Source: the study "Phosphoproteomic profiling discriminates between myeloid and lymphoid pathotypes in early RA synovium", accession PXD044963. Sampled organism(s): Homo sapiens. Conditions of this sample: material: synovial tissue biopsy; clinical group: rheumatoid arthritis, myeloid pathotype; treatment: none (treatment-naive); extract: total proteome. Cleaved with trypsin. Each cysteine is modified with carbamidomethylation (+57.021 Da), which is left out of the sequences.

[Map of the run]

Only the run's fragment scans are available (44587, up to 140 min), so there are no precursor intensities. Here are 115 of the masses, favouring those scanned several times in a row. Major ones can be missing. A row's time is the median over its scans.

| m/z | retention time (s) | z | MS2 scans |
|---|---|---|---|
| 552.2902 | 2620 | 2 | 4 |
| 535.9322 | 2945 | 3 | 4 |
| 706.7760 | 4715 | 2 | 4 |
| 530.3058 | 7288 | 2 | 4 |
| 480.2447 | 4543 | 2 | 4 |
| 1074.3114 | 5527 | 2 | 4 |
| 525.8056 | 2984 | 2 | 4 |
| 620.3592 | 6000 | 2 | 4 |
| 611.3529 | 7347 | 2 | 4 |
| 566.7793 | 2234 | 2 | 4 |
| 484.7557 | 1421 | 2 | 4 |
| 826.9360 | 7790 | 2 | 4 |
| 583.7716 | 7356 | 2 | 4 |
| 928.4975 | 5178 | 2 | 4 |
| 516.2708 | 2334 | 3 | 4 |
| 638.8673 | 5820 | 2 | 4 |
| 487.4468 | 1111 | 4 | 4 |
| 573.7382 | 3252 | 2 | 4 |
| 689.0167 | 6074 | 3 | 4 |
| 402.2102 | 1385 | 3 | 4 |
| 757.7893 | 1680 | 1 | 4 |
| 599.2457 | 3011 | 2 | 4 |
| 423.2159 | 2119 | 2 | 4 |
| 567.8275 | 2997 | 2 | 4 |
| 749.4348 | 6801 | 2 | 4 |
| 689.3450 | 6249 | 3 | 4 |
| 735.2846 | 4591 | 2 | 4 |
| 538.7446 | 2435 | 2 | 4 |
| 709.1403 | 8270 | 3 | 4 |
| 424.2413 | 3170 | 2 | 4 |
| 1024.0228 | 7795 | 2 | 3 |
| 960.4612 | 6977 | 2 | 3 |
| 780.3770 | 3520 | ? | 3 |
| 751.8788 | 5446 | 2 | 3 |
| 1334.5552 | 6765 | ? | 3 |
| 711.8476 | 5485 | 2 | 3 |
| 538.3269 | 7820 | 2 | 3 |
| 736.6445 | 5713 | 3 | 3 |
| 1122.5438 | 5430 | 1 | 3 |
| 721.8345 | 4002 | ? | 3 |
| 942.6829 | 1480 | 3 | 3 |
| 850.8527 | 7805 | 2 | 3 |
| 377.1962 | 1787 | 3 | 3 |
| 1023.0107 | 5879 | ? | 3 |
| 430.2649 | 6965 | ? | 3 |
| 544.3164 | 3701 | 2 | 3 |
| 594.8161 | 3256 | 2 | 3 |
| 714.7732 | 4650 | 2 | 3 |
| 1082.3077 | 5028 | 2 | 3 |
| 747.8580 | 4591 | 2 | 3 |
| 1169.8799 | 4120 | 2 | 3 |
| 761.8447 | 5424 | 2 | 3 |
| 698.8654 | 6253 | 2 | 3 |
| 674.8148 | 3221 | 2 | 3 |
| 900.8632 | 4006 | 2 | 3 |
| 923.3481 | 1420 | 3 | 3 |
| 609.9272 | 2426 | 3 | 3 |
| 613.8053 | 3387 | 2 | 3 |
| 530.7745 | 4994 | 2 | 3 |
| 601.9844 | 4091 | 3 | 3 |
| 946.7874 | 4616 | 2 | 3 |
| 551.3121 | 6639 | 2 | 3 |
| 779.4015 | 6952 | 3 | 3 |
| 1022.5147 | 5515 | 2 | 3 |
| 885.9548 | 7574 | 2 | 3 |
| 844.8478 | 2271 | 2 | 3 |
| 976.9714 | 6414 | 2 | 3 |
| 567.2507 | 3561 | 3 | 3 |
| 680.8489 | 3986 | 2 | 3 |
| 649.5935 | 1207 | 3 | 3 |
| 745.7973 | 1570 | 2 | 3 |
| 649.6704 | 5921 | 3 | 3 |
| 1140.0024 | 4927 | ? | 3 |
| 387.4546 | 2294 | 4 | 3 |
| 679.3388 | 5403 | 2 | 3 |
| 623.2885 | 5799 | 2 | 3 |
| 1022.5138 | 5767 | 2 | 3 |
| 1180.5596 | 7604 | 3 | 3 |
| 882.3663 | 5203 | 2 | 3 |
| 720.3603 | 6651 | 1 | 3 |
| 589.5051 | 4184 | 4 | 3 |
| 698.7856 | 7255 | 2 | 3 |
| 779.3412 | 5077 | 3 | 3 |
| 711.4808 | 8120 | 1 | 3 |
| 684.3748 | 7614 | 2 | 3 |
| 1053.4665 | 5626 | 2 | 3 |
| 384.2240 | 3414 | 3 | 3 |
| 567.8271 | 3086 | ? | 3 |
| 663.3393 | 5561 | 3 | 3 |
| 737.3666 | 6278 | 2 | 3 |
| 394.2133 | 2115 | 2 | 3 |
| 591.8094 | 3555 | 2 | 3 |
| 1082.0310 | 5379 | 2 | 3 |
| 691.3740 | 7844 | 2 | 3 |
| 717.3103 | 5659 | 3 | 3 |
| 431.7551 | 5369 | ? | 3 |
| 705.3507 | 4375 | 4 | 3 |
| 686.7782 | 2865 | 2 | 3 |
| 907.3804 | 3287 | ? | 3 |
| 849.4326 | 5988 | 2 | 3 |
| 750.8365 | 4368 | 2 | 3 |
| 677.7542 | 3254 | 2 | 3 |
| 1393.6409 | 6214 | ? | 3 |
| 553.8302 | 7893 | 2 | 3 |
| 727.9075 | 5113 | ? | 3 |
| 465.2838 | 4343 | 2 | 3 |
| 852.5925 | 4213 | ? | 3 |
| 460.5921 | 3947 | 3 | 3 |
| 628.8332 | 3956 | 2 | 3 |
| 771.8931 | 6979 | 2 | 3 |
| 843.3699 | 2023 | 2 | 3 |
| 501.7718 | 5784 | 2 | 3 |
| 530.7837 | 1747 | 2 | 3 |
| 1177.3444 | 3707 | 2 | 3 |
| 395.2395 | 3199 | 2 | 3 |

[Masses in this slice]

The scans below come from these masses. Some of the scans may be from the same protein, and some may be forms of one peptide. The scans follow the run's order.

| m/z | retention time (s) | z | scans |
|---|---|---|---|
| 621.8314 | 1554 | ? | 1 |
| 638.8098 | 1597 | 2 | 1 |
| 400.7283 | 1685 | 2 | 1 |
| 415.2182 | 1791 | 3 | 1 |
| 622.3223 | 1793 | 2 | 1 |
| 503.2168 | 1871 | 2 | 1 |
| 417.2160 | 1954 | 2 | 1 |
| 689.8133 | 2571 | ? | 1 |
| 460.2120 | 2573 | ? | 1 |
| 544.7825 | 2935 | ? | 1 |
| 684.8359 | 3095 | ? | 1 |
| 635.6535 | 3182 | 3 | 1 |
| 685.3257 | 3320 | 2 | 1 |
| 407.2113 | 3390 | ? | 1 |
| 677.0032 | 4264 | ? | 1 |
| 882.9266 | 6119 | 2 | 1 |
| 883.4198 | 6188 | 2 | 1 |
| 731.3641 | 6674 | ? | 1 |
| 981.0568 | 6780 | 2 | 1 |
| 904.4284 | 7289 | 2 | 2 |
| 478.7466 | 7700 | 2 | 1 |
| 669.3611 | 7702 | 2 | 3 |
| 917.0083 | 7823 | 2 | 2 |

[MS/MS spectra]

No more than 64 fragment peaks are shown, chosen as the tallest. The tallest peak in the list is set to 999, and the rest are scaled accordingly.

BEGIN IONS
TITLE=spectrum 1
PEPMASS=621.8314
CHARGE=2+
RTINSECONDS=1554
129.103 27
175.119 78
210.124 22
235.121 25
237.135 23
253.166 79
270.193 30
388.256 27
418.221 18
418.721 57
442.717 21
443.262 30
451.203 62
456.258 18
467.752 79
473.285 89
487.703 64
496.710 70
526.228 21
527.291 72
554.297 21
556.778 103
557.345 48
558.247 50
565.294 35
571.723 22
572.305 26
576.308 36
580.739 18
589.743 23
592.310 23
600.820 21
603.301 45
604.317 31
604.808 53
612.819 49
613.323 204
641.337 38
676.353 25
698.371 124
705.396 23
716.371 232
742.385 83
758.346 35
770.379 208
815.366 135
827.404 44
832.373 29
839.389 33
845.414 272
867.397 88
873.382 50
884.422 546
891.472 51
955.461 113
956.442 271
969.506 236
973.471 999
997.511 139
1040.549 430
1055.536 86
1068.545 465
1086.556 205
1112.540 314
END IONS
Suggested sequence: LRQENENLAR (99%)
Protein: Myocilin (MYOC, Q99972)
Annotated peaks: 175.119 y1+, 253.166 b2-NH3+, 270.193 b2+, 442.717 b7++, 456.258 y4-NH3+, 473.285 y4+, 527.291 b4+, 556.778 y9-NH3++, 565.294 y9++, 613.323 precursor-NH3++, 641.337 b5+, 716.371 y6+, 742.385 a6+, 770.379 b6+, 827.404 y7-H2O+, 845.414 y7+, 867.397 b7-NH3+, 884.422 b7+, 955.461 y8-H2O+, 956.442 y8-NH3+, 973.471 y8+, 997.511 b8+, 1040.549 a9+, 1068.545 b9+, 1112.540 y9-NH3+

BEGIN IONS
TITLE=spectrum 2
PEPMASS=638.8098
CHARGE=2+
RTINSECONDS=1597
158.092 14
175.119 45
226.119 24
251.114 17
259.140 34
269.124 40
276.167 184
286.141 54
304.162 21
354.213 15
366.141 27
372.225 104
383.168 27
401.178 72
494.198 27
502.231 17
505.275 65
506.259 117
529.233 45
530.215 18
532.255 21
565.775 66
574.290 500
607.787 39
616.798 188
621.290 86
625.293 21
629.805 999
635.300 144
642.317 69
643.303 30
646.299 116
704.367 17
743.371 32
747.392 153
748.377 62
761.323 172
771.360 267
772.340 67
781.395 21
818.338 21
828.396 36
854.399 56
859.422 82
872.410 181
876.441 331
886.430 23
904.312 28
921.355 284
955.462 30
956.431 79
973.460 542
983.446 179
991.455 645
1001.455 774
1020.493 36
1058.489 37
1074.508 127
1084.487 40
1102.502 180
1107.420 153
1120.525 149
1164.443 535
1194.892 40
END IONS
Suggested sequence: ERDQLETQ(+0.98)TR (99%)
Protein: Myocilin (MYOC, Q99972)
Annotated peaks: 158.092 y1-NH3+, 175.119 y1+, 259.140 y2-NH3+, 269.124 b2-NH3+, 276.167 y2+, 383.168 b3-H2O+, 401.178 b3+, 506.259 y4+, 529.233 b4+, 565.775 y9-NH3++, 574.290 y9++, 625.293 b5-NH3+, 629.805 precursor-H2O++, 635.300 y5+, 642.317 b5+, 743.371 a6+, 748.377 y6+, 771.360 b6+, 854.399 b7-H2O+, 859.422 y7-NH3+, 872.410 b7+, 876.441 y7+, 973.460 y8-H2O+, 983.446 b8-H2O+, 1001.455 b8+, 1074.508 a9+, 1084.487 b9-H2O+, 1102.502 b9+

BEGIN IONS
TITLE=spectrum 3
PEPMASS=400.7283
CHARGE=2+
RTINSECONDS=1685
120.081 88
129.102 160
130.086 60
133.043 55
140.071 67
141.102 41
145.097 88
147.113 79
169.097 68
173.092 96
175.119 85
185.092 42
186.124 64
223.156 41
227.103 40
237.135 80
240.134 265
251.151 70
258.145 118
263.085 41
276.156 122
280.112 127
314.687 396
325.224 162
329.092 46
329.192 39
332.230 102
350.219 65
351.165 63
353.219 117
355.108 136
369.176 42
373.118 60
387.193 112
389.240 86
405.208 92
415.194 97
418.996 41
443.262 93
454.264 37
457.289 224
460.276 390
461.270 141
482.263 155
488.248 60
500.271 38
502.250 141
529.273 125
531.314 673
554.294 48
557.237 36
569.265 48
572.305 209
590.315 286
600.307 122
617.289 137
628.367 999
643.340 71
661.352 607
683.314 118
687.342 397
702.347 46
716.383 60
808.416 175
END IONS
Suggested sequence: ATPAAIEK (99%)
Protein: Collagen alpha-1(VI) chain (COL6A1, P12109)
Annotated peaks: 129.102 y1-H2O+, 130.086 y1-NH3+, 145.097 a2+, 147.113 y1+, 173.092 b2+, 240.134 internal-PAA, 258.145 y2-H2O+, 276.156 y2+, 314.687 y6++, 353.219 internal-PAAI, 389.240 y3+, 460.276 y4+, 482.263 internal-PAAIE, 531.314 y5+, 628.367 y6+

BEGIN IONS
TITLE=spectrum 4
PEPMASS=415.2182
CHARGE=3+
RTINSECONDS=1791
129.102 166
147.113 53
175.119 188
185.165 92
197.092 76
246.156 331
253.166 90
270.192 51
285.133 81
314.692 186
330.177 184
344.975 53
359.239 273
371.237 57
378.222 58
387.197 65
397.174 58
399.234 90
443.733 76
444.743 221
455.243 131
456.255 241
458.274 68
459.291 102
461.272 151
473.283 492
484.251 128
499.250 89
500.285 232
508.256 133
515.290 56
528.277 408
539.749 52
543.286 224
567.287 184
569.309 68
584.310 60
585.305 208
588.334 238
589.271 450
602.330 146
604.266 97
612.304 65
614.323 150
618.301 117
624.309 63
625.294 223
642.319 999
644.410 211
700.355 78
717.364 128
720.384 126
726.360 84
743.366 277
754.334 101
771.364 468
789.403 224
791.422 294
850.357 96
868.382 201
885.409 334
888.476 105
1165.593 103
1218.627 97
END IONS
Against scan 1, this peptide measures about 0.98 Da heavier. Recurring here: scan 1's b2+, y1+ and y4+. Shifted by that mass: that scan's b4+ to 528.277, b5+ to 642.319, b6+ to 771.364, b7+ to 885.409.
Suggested sequence: LRQ(+0.98)ENENLAR (98%)
Protein: Myocilin (MYOC, Q99972)
Annotated peaks: 175.119 y1+, 246.156 y2+, 253.166 b2-NH3+, 270.192 b2+, 359.239 y3+, 371.237 a3+, 399.234 b3+, 456.255 y4-NH3+, 473.283 y4+, 500.285 a4+, 528.277 b4+, 584.310 y5-H2O+, 602.330 y5+, 614.323 a5+, 624.309 b5-H2O+, 625.294 b5-NH3+, 642.319 b5+, 743.366 a6+, 754.334 b6-NH3+, 771.364 b6+, 868.382 b7-NH3+, 885.409 b7+

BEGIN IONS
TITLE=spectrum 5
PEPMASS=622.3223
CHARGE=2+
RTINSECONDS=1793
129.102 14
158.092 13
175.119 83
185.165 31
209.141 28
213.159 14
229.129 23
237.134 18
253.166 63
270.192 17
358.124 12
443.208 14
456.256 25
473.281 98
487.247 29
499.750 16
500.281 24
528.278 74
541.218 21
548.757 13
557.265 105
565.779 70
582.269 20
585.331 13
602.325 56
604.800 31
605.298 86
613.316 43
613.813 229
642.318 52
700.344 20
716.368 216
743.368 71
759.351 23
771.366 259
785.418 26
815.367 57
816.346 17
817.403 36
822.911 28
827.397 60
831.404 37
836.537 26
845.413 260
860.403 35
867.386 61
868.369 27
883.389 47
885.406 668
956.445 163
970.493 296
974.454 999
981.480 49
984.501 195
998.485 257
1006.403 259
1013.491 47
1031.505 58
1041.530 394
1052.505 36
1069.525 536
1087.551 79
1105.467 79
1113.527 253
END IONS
Same neutral mass as scan 4, at another charge and at about the same time. Recurring here: that scan's b2+, b4+, b5+, b6+, b7+, y1+, y4+ and y5+.
Suggested sequence: LRQ(+0.98)ENENLAR (99%)
Protein: Myocilin (MYOC, Q99972)
Annotated peaks: 158.092 y1-NH3+, 175.119 y1+, 229.129 y2-NH3+, 253.166 b2-NH3+, 270.192 b2+, 443.208 b7++, 456.256 y4-NH3+, 473.281 y4+, 499.750 b8++, 500.281 a4+, 528.278 b4+, 557.265 y9-NH3++, 565.779 y9++, 602.325 y5+, 613.316 precursor-H2O++, 613.813 precursor-NH3++, 642.318 b5+, 716.368 y6+, 743.368 a6+, 771.366 b6+, 827.397 y7-H2O+, 845.413 y7+, 867.386 b7-H2O+, 868.369 b7-NH3+, 885.406 b7+, 956.445 y8-H2O+, 970.493 a8+, 974.454 y8+, 998.485 b8+, 1041.530 a9+, 1052.505 b9-NH3+, 1069.525 b9+, 1113.527 y9-NH3+

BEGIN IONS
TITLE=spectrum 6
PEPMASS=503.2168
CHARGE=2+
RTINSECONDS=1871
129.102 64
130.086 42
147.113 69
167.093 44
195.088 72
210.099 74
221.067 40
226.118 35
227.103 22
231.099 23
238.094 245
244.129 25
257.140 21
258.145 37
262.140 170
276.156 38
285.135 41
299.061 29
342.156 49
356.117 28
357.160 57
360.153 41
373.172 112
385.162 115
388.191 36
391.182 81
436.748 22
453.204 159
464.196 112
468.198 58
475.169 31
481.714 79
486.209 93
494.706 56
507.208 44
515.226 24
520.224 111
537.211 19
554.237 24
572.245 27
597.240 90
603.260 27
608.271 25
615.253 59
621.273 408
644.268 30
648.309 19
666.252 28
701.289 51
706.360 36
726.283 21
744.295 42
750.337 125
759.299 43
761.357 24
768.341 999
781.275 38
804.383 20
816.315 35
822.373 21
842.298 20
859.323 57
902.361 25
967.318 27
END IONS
Suggested sequence: (+43.01)-GHFTEEDK (90%)
Protein: Hemoglobin subunit gamma-2 (HBG2, P69892) (or a close relative)
Annotated peaks: 129.102 y1-H2O+, 130.086 y1-NH3+, 147.113 y1+, 210.099 a2+, 231.099 internal-TE, 238.094 b2+, 244.129 y2-H2O+, 257.140 internal-HF-CO, 262.140 y2+, 285.135 internal-HF, 373.172 y3-H2O+, 385.162 b3+, 391.182 y3+, 453.204 y7++, 468.198 b4-H2O+, 475.169 internal-TEED, 486.209 b4+, 494.706 precursor-NH3++, 507.208 internal-FTEE, 515.226 internal-HFTE, 520.224 y4+, 597.240 b5-H2O+, 603.260 y5-H2O+, 615.253 b5+, 621.273 y5+, 726.283 b6-H2O+, 744.295 b6+, 750.337 y6-H2O+, 768.341 y6+, 859.323 b7+

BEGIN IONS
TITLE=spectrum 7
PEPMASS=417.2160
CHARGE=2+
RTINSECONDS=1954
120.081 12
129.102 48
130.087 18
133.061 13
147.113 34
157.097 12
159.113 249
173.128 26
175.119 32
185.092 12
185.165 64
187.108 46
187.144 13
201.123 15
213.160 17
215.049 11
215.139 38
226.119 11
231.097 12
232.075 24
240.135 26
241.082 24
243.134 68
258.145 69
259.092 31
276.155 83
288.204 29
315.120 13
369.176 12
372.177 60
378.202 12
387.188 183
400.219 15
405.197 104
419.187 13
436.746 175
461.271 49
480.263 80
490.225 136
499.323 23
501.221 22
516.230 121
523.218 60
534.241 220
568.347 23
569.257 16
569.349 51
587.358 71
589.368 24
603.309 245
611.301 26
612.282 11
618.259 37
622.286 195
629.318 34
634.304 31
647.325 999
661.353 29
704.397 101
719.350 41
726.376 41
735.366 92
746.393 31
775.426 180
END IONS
Suggested sequence: SVLEEEK (99%)
Protein: Myocilin (MYOC, Q99972)
Annotated peaks: 129.102 y1-H2O+, 130.087 y1-NH3+, 147.113 y1+, 159.113 a2+, 185.165 internal-VL-CO, 187.108 b2+, 213.160 internal-VL, 215.139 internal-LE-CO, 231.097 internal-EE-CO, 241.082 internal-EE-H2O, 243.134 internal-LE, 258.145 y2-H2O+, 259.092 internal-EE, 276.155 y2+, 372.177 internal-LEE, 387.188 y3-H2O+, 405.197 y3+, 501.221 internal-LEEE, 516.230 y4-H2O+, 534.241 y4+, 629.318 y5-H2O+, 647.325 y5+, 746.393 y6+

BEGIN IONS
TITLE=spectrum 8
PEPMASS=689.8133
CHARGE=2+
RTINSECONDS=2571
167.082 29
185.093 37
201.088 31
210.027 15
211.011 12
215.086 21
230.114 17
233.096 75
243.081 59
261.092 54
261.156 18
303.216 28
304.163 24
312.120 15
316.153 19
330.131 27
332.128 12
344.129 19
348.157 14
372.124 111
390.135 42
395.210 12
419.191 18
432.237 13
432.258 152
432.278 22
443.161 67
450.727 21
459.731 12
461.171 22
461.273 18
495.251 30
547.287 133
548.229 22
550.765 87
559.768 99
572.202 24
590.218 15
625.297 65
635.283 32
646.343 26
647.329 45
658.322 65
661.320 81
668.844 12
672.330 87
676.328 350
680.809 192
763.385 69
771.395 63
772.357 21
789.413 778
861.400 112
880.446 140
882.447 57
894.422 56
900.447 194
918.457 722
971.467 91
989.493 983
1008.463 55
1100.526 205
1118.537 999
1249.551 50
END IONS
Suggested sequence: EMEAELEDERK (99%)
Protein: Myosin-9 (MYH9, P35579)
Annotated peaks: 201.088 internal-EA, 233.096 a2+, 243.081 b2-H2O+, 261.092 b2+, 303.216 y2+, 312.120 internal-EAE-H2O, 330.131 internal-EAE, 332.128 internal-MEA, 372.124 b3-H2O+, 390.135 b3+, 395.210 y6++, 432.258 y3+, 443.161 b4-H2O+, 450.727 y7-H2O++, 459.731 y7++, 461.171 b4+, 495.251 y8++, 547.287 y4+, 550.765 y9-H2O++, 559.768 y9++, 572.202 b5-H2O+, 590.218 b5+, 625.297 y10++, 658.322 y5-H2O+, 676.328 y5+, 680.809 precursor-H2O++, 789.413 y6+, 900.447 y7-H2O+, 918.457 y7+, 989.493 y8+, 1100.526 y9-H2O+, 1118.537 y9+

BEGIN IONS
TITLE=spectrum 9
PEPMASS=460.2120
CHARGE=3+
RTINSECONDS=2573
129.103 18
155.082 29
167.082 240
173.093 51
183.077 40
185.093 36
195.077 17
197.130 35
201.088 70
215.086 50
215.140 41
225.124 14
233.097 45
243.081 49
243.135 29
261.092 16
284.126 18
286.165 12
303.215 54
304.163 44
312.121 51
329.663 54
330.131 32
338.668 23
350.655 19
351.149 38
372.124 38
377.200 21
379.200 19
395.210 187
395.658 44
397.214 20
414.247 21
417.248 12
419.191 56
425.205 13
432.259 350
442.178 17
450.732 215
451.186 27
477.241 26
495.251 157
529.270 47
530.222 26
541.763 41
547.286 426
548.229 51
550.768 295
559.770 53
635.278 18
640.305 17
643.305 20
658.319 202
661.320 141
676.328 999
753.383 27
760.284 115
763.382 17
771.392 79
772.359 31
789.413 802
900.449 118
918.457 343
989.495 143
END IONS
Same neutral mass as scan 8, at another charge and at about the same time. Shared peaks include scan 8's y4+, y5+, y6+, y6++, y7+, y8+, y8++ and y9++.
Suggested sequence: EMEAELEDERK (99%)
Protein: Myosin-9 (MYH9, P35579)
Annotated peaks: 129.103 y1-H2O+, 173.093 internal-EA-CO, 183.077 internal-EA-H2O, 201.088 internal-EA, 215.140 internal-EL-CO, 225.124 internal-EL-H2O, 233.097 a2+, 243.081 b2-H2O+, 243.135 internal-EL, 261.092 b2+, 303.215 y2+, 312.121 internal-EAE-H2O, 329.663 y5-H2O++, 330.131 internal-EAE, 338.668 y5++, 372.124 b3-H2O+, 395.210 y6++, 414.247 y3-H2O+, 432.259 y3+, 495.251 y8++, 529.270 y4-H2O+, 530.222 internal-EDER, 547.286 y4+, 550.768 y9-H2O++, 559.770 y9++, 658.319 y5-H2O+, 676.328 y5+, 789.413 y6+, 900.449 y7-H2O+, 918.457 y7+, 989.495 y8+

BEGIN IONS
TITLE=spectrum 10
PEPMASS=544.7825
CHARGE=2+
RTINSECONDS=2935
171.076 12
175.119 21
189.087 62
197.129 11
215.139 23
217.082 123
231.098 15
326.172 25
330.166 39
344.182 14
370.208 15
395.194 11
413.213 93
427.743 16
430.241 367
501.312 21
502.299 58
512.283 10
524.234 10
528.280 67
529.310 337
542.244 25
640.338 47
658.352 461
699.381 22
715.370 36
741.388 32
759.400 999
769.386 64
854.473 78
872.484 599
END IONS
Suggested sequence: SELTEVPASR (99%)
Protein: Myocilin (MYOC, Q99972)
Annotated peaks: 175.119 y1+, 189.087 a2+, 197.129 internal-VP, 215.139 internal-LT, 217.082 b2+, 231.098 internal-TE, 326.172 internal-EVP, 330.166 b3+, 344.182 internal-ELT, 413.213 y4-NH3+, 427.743 y8-H2O++, 430.241 y4+, 512.283 y5-NH3+, 529.310 y5+, 542.244 b5-H2O+, 640.338 y6-H2O+, 658.352 y6+, 741.388 y7-H2O+, 759.400 y7+, 854.473 y8-H2O+, 872.484 y8+

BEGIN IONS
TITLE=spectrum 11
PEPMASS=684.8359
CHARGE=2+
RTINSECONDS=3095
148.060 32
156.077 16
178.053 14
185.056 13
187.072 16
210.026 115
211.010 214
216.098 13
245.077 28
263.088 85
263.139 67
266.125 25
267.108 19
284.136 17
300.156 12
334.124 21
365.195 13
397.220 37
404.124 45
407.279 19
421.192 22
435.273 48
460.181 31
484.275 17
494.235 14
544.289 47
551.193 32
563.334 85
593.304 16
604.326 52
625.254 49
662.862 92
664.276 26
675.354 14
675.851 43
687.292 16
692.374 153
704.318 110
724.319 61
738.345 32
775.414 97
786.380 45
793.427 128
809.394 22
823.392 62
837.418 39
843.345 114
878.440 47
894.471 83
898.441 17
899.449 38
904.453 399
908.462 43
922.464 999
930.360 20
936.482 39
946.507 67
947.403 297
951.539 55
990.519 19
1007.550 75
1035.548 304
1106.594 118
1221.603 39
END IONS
Suggested sequence: VVVHQETEIADE (99%)
Protein: Protein 4.1 (EPB41, P11171)
Annotated peaks: 148.060 y1+, 187.072 internal-AD, 245.077 y2-H2O+, 263.088 y2+, 266.125 internal-HQ, 300.156 internal-IAD, 334.124 y3+, 365.195 internal-VHQ, 397.220 b7++, 407.279 a4+, 435.273 b4+, 494.235 internal-VHQE, 563.334 b5+, 675.354 b6-NH3+, 692.374 b6+, 775.414 b7-H2O+, 793.427 b7+, 894.471 a8+, 904.453 b8-H2O+, 922.464 b8+, 1007.550 a9+, 1035.548 b9+, 1106.594 b10+, 1221.603 b11+

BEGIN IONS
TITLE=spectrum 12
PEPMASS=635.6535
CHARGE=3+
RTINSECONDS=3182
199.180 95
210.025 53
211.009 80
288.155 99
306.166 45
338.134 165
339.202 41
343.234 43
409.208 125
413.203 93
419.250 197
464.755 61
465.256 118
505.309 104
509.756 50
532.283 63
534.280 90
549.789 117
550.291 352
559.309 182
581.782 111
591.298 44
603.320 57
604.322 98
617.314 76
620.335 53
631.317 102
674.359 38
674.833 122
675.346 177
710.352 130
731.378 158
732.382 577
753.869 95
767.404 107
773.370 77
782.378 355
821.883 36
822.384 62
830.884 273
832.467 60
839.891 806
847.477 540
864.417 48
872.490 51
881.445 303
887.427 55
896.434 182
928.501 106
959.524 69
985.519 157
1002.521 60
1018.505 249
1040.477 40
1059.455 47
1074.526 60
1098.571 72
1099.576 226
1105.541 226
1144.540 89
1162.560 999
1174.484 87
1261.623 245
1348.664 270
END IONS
Suggested sequence: LLDGSASVGSHNFDTTKR (99%)
Protein: Collagen alpha-1(VI) chain (COL6A1, P12109)
Annotated peaks: 199.180 a2+, 505.309 y4+, 509.756 y8++, 581.782 y10++, 620.335 y5+, 631.317 y11++, 674.833 y12++, 710.352 y13++, 753.869 y14++, 767.404 y6+, 773.370 y15-H2O++, 782.378 y15++, 830.884 y16-H2O++, 839.891 y16++, 864.417 y7-NH3+, 881.445 y7+, 887.427 y17-H2O++, 896.434 y17++, 1018.505 y8+, 1105.541 y9+, 1144.540 y10-H2O+, 1162.560 y10+, 1261.623 y11+, 1348.664 y12+

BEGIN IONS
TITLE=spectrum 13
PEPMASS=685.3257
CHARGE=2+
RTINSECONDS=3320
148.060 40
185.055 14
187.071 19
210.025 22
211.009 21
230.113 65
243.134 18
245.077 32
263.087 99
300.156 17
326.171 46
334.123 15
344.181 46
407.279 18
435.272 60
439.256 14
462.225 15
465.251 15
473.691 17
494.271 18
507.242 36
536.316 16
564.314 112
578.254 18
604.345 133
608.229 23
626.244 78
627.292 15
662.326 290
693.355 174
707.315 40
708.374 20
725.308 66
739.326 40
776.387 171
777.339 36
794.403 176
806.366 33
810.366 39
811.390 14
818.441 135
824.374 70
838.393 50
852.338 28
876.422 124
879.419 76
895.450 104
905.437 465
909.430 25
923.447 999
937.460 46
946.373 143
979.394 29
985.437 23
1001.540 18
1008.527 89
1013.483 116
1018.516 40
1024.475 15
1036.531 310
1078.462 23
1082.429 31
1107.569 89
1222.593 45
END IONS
Against scan 11, the neutral mass is about 0.98 Da heavier. Recurring here: scan 11's b4+, y1+, y2+ and y3+. Shifted by that mass: scan 11's b5+ to 564.314, b6+ to 693.355, b7+ to 794.403, b8+ to 923.447, b9+ to 1036.531.
Suggested sequence: VVVHQ(+0.98)ETEIADE (99%)
Protein: Protein 4.1 (EPB41, P11171)
Annotated peaks: 148.060 y1+, 187.071 internal-AD, 243.134 internal-EI, 245.077 y2-H2O+, 263.087 y2+, 300.156 internal-IAD, 326.171 internal-TEI-H2O, 334.123 y3+, 344.181 internal-TEI, 407.279 a4+, 435.272 b4+, 462.225 b8++, 536.316 a5+, 564.314 b5+, 693.355 b6+, 776.387 b7-H2O+, 794.403 b7+, 895.450 a8+, 905.437 b8-H2O+, 923.447 b8+, 1018.516 b9-H2O+, 1036.531 b9+, 1107.569 b10+, 1222.593 b11+

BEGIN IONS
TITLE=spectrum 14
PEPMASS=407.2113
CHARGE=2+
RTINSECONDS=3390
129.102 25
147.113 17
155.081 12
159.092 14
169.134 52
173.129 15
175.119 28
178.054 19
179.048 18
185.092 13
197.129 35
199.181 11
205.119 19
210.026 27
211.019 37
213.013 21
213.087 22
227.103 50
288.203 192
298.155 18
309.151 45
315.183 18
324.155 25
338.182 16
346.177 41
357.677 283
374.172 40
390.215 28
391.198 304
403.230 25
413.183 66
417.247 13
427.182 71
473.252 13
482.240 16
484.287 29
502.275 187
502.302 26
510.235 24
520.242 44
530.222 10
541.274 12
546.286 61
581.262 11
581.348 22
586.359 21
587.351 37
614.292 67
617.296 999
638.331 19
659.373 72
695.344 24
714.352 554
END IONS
Suggested sequence: VPPESER (90%)
Protein: Coiled-coil domain-containing protein 190 (CCDC190, Q86UF4)
Annotated peaks: 169.134 a2+, 175.119 y1+, 197.129 b2+, 227.103 internal-PE, 309.151 y5++, 357.677 y6++, 374.172 y3-NH3+, 391.198 y3+, 520.242 y4+, 617.296 y5+, 714.352 y6+

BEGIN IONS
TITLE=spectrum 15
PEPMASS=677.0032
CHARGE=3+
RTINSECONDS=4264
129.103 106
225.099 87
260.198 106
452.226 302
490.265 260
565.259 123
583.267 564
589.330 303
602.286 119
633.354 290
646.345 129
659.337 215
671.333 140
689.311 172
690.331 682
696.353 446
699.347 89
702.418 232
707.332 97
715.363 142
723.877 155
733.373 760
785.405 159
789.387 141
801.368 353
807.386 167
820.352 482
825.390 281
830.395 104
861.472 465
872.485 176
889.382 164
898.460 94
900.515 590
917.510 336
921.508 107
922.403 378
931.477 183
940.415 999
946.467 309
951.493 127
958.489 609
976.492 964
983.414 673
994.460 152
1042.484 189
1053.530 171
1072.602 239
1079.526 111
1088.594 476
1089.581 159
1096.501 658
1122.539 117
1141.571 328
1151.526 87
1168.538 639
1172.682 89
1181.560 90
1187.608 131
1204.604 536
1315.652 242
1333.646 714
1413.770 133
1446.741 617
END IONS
Suggested sequence: HSNLMLEDLDKSQEEIK (99%)
Protein: Protein 4.1 (EPB41, P11171)
Annotated peaks: 129.103 y1-H2O+, 225.099 b2+, 260.198 y2+, 452.226 b4+, 565.259 b5-H2O+, 583.267 b5+, 646.345 y5+, 671.333 precursor-NH3+++, 696.353 b6+, 715.363 y6-H2O+, 723.877 y12++, 733.373 y6+, 789.387 y13++, 807.386 b7-H2O+, 825.390 b7+, 861.472 y7+, 922.403 b8-H2O+, 940.415 b8+, 946.467 y16++, 958.489 y8-H2O+, 976.492 y8+, 1089.581 y9+, 1151.526 b10-NH3+, 1168.538 b10+, 1204.604 y10+, 1315.652 y11-H2O+, 1333.646 y11+, 1446.741 y12+

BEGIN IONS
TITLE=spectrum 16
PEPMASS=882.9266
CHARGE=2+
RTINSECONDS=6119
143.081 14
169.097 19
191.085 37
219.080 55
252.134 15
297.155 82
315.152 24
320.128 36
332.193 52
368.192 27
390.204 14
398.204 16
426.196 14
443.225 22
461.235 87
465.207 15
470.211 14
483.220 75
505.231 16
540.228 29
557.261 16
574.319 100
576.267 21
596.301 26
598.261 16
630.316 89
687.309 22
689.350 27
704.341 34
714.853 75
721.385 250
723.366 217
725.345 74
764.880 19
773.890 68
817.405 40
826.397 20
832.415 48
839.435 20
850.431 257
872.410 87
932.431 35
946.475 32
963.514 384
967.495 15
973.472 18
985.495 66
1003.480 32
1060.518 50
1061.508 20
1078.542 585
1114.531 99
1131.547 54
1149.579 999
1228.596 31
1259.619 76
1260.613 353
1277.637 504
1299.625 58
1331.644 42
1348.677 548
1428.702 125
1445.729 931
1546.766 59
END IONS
Suggested sequence: SMTPAQADLEFLENAK (99%)
Protein: Protein 4.1 (EPB41, P11171)
Annotated peaks: 169.097 internal-PA, 191.085 a2+, 219.080 b2+, 297.155 internal-PAQ, 320.128 b3+, 332.193 y3+, 368.192 internal-PAQA, 390.204 internal-LEF, 398.204 internal-TPAQ, 443.225 y4-H2O+, 461.235 y4+, 470.211 b5-H2O+, 483.220 internal-PAQAD, 505.231 internal-DLEF, 574.319 y5+, 596.301 internal-PAQADL, 598.261 b6-H2O+, 630.316 y11-H2O++, 687.309 b7+, 714.853 y13-NH3++, 721.385 y6+, 723.366 y13++, 764.880 y14-H2O++, 773.890 y14++, 832.415 y7-H2O+, 850.431 y7+, 963.514 y8+, 1061.508 y9-NH3+, 1078.542 y9+, 1149.579 y10+, 1259.619 y11-H2O+, 1260.613 y11-NH3+, 1277.637 y11+, 1331.644 y12-NH3+, 1348.677 y12+, 1428.702 y13-NH3+, 1445.729 y13+, 1546.766 y14+

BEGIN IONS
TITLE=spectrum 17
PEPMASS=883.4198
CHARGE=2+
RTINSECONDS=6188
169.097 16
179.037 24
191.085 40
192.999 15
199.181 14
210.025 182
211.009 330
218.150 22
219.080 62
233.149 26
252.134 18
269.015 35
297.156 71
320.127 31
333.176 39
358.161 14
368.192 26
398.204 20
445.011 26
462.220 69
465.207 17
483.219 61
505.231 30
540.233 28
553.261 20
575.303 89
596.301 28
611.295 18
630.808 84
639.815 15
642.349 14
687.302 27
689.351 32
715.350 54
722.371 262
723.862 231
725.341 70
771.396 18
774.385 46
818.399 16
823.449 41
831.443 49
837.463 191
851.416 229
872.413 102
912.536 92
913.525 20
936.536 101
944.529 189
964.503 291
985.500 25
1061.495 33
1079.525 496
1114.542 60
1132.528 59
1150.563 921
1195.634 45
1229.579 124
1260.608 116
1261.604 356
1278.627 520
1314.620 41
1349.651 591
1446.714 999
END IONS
Compared with scan 16, the neutral mass is about 0.99 Da heavier. The peaks in common include scan 16's b2+ and b3+. Moved by the same mass: scan 16's y3+ to 333.176, y4+ to 462.220, y5+ to 575.303, y6+ to 722.371, y7+ to 851.416.
Suggested sequence: SMTPAQADLEFLEN(+0.98)AK (99%)
Protein: Protein 4.1 (EPB41, P11171)
Annotated peaks: 169.097 internal-PA, 191.085 a2+, 218.150 y2+, 219.080 b2+, 297.156 internal-PAQ, 320.127 b3+, 333.176 y3+, 358.161 internal-DLE, 368.192 internal-PAQA, 398.204 internal-TPAQ, 462.220 y4+, 483.219 internal-PAQAD, 505.231 internal-DLEF, 575.303 y5+, 596.301 internal-PAQADL, 630.808 y11-H2O++, 639.815 y11++, 715.350 y13-NH3++, 722.371 y6+, 723.862 y13++, 774.385 y14++, 851.416 y7+, 964.503 y8+, 1079.525 y9+, 1150.563 y10+, 1260.608 y11-H2O+, 1261.604 y11-NH3+, 1278.627 y11+, 1349.651 y12+, 1446.714 y13+

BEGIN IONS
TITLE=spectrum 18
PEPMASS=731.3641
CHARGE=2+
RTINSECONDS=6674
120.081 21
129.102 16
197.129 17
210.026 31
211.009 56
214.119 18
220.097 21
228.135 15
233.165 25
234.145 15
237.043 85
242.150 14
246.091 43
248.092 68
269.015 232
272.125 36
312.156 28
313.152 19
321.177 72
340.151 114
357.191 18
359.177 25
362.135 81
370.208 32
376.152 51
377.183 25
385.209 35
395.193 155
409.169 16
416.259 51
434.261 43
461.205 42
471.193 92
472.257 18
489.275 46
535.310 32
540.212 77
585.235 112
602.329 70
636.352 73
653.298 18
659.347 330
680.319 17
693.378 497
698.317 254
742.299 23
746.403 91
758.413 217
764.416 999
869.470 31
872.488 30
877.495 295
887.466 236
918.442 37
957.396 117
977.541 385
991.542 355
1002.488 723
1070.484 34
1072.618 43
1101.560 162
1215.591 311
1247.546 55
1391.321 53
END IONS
Suggested sequence: (-17.03)-QDLMNIAGTTLSSK (99%)
Protein: T-complex protein 1 subunit beta (CCT2, P78371)
Annotated peaks: 129.102 y1-H2O+, 228.135 internal-NI, 234.145 y2+, 242.150 internal-IAG, 246.091 internal-MN, 312.156 a3+, 321.177 y3+, 340.151 b3+, 359.177 internal-LMN, 434.261 y4+, 471.193 b4+, 472.257 internal-LMNI, 535.310 y5+, 585.235 b5+, 636.352 y6+, 693.378 y7+, 698.317 b6+, 746.403 y8-H2O+, 764.416 y8+, 877.495 y9+, 991.542 y10+

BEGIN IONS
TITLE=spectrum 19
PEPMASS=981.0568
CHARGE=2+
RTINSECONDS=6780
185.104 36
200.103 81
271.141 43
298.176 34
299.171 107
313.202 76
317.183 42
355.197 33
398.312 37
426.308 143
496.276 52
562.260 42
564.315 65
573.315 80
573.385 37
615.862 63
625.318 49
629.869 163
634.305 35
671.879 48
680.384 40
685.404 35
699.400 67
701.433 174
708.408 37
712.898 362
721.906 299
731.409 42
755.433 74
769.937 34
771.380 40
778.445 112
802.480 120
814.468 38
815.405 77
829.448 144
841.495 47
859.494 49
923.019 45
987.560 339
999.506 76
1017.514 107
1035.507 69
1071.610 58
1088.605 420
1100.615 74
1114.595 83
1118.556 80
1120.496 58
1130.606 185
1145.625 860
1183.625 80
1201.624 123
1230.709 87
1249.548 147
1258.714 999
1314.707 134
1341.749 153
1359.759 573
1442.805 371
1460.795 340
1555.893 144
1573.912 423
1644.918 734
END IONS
Suggested sequence: KIAIFGATGQTGLTTLAQAV (99%)
Protein: Flavin reductase (NADPH) (BLVRB, P30043)
Annotated peaks: 200.103 internal-AQ, 271.141 internal-AQA, 299.171 y3-H2O+, 317.183 y3+, 398.312 a4+, 426.308 b4+, 564.315 b12-H2O++, 573.315 b12++, 573.385 b5+, 629.869 b13++, 671.879 b14-NH3++, 680.384 b14++, 701.433 b7+, 721.906 b15-H2O++, 778.445 b16-H2O++, 802.480 b8+, 814.468 b17-NH3++, 841.495 b9-H2O+, 859.494 b9+, 987.560 b10+, 1088.605 b11+, 1145.625 b12+, 1258.714 b13+, 1314.707 y14-NH3+, 1341.749 b14-H2O+, 1359.759 b14+, 1442.805 b15-H2O+, 1460.795 b15+, 1555.893 b16-H2O+, 1573.912 b16+, 1644.918 b17+

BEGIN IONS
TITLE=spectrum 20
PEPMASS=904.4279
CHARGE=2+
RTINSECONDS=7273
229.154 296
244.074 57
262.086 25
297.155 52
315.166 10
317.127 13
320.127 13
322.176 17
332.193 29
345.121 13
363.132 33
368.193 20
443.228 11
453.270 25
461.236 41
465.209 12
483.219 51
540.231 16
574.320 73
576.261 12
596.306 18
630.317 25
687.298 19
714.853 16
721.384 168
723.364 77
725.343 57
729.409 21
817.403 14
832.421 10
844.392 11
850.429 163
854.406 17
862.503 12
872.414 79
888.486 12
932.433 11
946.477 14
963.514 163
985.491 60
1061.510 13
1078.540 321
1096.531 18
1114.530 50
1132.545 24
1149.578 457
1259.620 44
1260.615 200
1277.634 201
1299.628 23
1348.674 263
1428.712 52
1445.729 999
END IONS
Compared with scan 16, this peptide measures about 43.00 Da heavier. Shared peaks include that scan's y7+, y8+, y9+, y10+, y11+, y12+, y13+ and y13++. Shifted by that mass: scan 16's b2+ to 262.086, b3+ to 363.132.
Suggested sequence: (+43.01)-SMTPAQADLEFLENAK (90%)
Protein: Protein 4.1 (EPB41, P11171)
Annotated peaks: 244.074 b2-H2O+, 262.086 b2+, 297.155 internal-PAQ, 315.166 y3-NH3+, 332.193 y3+, 345.121 b3-H2O+, 363.132 b3+, 368.193 internal-PAQA, 443.228 y4-H2O+, 461.236 y4+, 483.219 internal-PAQAD, 574.320 y5+, 596.306 internal-PAQADL, 630.317 y11-H2O++, 714.853 y13-NH3++, 721.384 y6+, 723.364 y13++, 832.421 y7-H2O+, 850.429 y7+, 963.514 y8+, 1061.510 y9-NH3+, 1078.540 y9+, 1132.545 y10-NH3+, 1149.578 y10+, 1259.620 y11-H2O+, 1260.615 y11-NH3+, 1277.634 y11+, 1348.674 y12+, 1445.729 y13+

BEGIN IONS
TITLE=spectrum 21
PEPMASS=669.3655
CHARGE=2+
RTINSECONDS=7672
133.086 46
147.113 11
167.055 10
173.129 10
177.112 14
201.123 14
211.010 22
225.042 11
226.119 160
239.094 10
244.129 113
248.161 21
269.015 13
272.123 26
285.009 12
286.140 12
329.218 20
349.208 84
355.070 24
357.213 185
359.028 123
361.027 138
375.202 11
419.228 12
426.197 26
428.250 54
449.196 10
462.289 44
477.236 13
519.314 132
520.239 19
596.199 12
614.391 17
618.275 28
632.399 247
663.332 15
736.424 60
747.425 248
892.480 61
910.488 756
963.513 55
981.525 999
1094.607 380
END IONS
Suggested sequence: (+43.01)-SLLAYDLGLTTK (85%); else other (15%)
Protein: Myeloid cell nuclear differentiation antigen (MNDA, P41218)
Annotated peaks: 147.113 y1+, 226.119 b2-H2O+, 244.129 b2+, 248.161 y2+, 286.140 internal-DLG, 329.218 a3+, 349.208 y3+, 357.213 b3+, 428.250 b4+, 462.289 y4+, 519.314 y5+, 614.391 y6-H2O+, 632.399 y6+, 747.425 y7+, 892.480 y8-H2O+, 910.488 y8+, 963.513 y9-H2O+, 981.525 y9+, 1094.607 y10+

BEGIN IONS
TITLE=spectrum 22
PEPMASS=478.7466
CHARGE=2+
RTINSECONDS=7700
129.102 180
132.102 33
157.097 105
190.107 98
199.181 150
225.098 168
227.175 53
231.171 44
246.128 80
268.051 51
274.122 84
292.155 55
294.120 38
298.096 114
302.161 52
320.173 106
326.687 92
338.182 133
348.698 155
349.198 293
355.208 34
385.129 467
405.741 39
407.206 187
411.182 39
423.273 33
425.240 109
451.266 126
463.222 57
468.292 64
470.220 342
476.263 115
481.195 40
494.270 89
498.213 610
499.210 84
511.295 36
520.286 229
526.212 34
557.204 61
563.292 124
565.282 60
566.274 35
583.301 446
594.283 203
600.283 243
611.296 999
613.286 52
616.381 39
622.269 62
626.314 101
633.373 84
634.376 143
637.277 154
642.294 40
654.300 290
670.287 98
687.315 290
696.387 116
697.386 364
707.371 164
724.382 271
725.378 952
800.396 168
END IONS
Suggested sequence: unknown

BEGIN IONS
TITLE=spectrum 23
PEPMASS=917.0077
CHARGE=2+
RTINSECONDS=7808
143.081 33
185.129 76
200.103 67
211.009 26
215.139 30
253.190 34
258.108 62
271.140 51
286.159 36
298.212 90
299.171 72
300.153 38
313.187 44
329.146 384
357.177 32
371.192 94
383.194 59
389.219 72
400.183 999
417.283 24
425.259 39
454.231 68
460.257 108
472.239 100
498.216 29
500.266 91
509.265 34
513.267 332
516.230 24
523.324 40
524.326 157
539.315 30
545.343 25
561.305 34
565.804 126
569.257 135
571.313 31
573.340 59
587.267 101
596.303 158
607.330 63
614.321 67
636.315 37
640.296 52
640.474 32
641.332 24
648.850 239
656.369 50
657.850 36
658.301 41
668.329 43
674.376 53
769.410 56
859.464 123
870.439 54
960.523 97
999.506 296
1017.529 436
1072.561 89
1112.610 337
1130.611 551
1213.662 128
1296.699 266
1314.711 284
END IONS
Against scan 19, the neutral mass is about 128.10 Da lighter. Moved by the same mass: scan 19's b4+ to 298.212 (b3+ here), b7+ to 573.340 (b6+ here), b8+ to 674.376 (b7+ here), b10+ to 859.464 (b9+ here), b11+ to 960.523 (b10+ here).
Suggested sequence: IAIFGATGQTGLTTLAQAV (90%)
Protein: Flavin reductase (NADPH) (BLVRB, P30043)
Annotated peaks: 185.129 b2+, 271.140 internal-AQA, 298.212 b3+, 299.171 y3-H2O+, 300.153 y3-NH3+, 313.187 internal-LAQ, 371.192 y4-NH3+, 389.219 internal-AIFG, 545.343 a6+, 573.340 b6+, 656.369 b7-H2O+, 674.376 b7+, 859.464 b9+, 960.523 b10+, 1017.529 b11+, 1112.610 b12-H2O+, 1130.611 b12+, 1213.662 b13-H2O+, 1314.711 b14-H2O+

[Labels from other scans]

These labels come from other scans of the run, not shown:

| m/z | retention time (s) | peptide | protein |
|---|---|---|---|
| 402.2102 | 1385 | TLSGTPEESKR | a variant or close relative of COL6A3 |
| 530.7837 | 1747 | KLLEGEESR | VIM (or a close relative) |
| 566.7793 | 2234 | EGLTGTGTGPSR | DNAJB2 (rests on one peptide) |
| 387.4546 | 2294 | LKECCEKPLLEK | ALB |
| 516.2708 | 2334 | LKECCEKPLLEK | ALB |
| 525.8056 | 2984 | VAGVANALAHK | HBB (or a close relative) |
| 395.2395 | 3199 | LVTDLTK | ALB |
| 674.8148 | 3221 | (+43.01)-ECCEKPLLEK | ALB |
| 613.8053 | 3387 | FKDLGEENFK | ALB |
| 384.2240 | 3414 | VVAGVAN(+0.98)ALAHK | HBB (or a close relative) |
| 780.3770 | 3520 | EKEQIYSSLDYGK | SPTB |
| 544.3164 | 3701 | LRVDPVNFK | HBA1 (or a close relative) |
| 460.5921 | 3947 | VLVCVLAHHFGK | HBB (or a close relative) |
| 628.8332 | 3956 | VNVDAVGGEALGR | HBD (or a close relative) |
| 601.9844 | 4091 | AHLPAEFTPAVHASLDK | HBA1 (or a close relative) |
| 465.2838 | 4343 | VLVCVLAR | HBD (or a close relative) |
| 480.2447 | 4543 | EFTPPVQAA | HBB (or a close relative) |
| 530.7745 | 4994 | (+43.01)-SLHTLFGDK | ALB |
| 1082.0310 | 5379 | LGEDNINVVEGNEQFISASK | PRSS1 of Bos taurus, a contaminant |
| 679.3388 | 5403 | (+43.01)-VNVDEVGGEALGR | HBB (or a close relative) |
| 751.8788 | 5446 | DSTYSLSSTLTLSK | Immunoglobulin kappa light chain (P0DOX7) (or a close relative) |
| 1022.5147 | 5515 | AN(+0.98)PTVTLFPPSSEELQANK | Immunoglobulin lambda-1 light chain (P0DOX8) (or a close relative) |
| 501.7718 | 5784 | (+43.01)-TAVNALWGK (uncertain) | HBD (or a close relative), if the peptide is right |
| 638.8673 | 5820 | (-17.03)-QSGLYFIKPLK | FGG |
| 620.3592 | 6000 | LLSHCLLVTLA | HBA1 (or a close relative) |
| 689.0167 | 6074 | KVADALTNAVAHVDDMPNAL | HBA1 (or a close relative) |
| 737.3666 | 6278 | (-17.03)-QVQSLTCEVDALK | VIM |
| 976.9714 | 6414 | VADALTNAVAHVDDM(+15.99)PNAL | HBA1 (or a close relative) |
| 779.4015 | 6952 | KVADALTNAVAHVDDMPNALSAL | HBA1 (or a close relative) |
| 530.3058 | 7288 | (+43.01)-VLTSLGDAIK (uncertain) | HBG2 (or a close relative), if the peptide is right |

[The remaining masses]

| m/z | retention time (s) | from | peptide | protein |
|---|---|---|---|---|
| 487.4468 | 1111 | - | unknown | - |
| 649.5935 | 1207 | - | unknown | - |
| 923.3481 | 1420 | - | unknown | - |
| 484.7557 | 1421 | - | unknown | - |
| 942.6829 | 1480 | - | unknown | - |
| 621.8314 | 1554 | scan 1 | LRQENENLAR | MYOC |
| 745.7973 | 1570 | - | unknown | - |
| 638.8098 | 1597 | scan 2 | ERDQLETQ(+0.98)TR | MYOC |
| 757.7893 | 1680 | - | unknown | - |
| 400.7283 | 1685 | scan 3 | ATPAAIEK | COL6A1 |
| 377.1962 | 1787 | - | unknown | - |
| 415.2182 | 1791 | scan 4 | LRQ(+0.98)ENENLAR | MYOC |
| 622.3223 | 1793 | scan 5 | LRQ(+0.98)ENENLAR | MYOC |
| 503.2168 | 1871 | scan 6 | (+43.01)-GHFTEEDK | HBG2 (or a close relative) |
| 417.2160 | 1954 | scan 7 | SVLEEEK | MYOC |
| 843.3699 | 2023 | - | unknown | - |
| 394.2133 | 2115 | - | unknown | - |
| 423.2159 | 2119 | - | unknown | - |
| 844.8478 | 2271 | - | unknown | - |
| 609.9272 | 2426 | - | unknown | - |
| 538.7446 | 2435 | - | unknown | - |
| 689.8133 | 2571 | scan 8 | EMEAELEDERK | MYH9 |
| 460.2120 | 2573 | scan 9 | EMEAELEDERK | MYH9 |
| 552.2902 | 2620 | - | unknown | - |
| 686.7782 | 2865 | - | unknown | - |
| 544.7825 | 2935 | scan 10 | SELTEVPASR | MYOC |
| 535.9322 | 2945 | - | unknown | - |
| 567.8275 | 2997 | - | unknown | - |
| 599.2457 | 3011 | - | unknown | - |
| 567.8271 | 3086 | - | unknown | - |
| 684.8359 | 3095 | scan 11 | VVVHQETEIADE | EPB41 |
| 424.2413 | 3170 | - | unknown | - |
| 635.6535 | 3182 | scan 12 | LLDGSASVGSHNFDTTKR | COL6A1 |
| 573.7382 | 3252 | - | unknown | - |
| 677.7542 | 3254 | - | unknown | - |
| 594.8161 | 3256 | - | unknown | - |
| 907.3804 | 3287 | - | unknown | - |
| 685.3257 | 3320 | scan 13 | VVVHQ(+0.98)ETEIADE | EPB41 |
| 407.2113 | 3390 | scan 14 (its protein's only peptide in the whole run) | VPPESER | CCDC190 (rests on one peptide) |
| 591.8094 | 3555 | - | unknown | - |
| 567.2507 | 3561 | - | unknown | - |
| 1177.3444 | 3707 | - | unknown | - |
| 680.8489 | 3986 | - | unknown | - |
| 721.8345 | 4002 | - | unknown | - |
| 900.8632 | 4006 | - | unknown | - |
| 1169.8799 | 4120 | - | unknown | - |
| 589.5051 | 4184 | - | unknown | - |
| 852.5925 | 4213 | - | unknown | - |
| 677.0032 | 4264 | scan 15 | HSNLMLEDLDKSQEEIK | EPB41 |
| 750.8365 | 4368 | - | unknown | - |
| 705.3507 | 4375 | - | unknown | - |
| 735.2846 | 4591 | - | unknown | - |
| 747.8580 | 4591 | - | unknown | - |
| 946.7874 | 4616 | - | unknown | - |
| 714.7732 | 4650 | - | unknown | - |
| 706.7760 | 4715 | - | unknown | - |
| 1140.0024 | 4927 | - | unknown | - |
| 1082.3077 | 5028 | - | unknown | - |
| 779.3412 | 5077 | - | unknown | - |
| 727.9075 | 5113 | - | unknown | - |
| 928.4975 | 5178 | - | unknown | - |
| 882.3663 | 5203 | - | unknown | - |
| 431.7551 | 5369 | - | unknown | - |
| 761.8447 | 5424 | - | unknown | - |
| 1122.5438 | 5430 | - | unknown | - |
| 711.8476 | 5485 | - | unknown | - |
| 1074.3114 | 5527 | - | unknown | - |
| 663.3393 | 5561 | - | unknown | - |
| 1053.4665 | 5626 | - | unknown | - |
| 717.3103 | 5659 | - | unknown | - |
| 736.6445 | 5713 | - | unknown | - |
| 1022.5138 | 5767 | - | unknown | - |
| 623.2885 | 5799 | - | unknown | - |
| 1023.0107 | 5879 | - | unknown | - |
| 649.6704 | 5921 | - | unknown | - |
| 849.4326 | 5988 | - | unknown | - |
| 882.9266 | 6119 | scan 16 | SMTPAQADLEFLENAK | EPB41 |
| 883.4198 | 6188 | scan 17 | SMTPAQADLEFLEN(+0.98)AK | EPB41 |
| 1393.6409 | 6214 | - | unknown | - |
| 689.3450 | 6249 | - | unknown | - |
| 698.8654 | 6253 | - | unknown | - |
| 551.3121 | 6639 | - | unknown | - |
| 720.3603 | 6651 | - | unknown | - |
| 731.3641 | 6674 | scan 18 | (-17.03)-QDLMNIAGTTLSSK | CCT2 |
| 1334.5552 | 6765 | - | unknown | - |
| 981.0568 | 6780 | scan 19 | KIAIFGATGQTGLTTLAQAV | BLVRB |
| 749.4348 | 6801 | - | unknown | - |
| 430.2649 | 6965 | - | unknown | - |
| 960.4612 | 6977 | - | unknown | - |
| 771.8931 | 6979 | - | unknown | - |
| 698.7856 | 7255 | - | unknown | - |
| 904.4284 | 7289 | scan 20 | (+43.01)-SMTPAQADLEFLENAK | EPB41 |
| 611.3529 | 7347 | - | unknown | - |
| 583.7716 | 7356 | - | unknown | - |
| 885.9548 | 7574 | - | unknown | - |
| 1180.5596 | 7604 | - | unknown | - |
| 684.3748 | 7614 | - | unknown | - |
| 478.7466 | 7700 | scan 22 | unknown | - |
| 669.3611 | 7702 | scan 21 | (+43.01)-SLLAYDLGLTTK | MNDA |
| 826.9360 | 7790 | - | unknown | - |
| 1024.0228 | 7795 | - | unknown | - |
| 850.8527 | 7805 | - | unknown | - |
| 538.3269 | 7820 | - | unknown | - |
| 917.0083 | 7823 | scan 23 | IAIFGATGQTGLTTLAQAV | BLVRB |
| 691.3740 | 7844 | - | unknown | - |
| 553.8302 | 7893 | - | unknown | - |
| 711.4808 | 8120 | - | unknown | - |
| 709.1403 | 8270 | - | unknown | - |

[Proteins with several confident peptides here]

- Scans 1, 2, 4, 5, 7 and 10: 4 peptides of Myocilin (MYOC, Q99972). These scans cover residues 127-136, 150-156, 159-168 and 217-226 of its 504 residues.
- Scans 3 and 12: 2 peptides of Collagen alpha-1(VI) chain (COL6A1, P12109). These scans cover residues 833-850 and 950-957 of its 1028 residues.
- Scans 11, 13, 15, 16, 17 and 20: 3 peptides of Protein 4.1 (EPB41, P11171). These scans cover residues 376-391, 663-679 and 853-864 of its 864 residues.
- Scans 19 and 23: 2 peptides of Flavin reductase (NADPH) (BLVRB, P30043). These scans cover residues 5-24 of its 206 residues.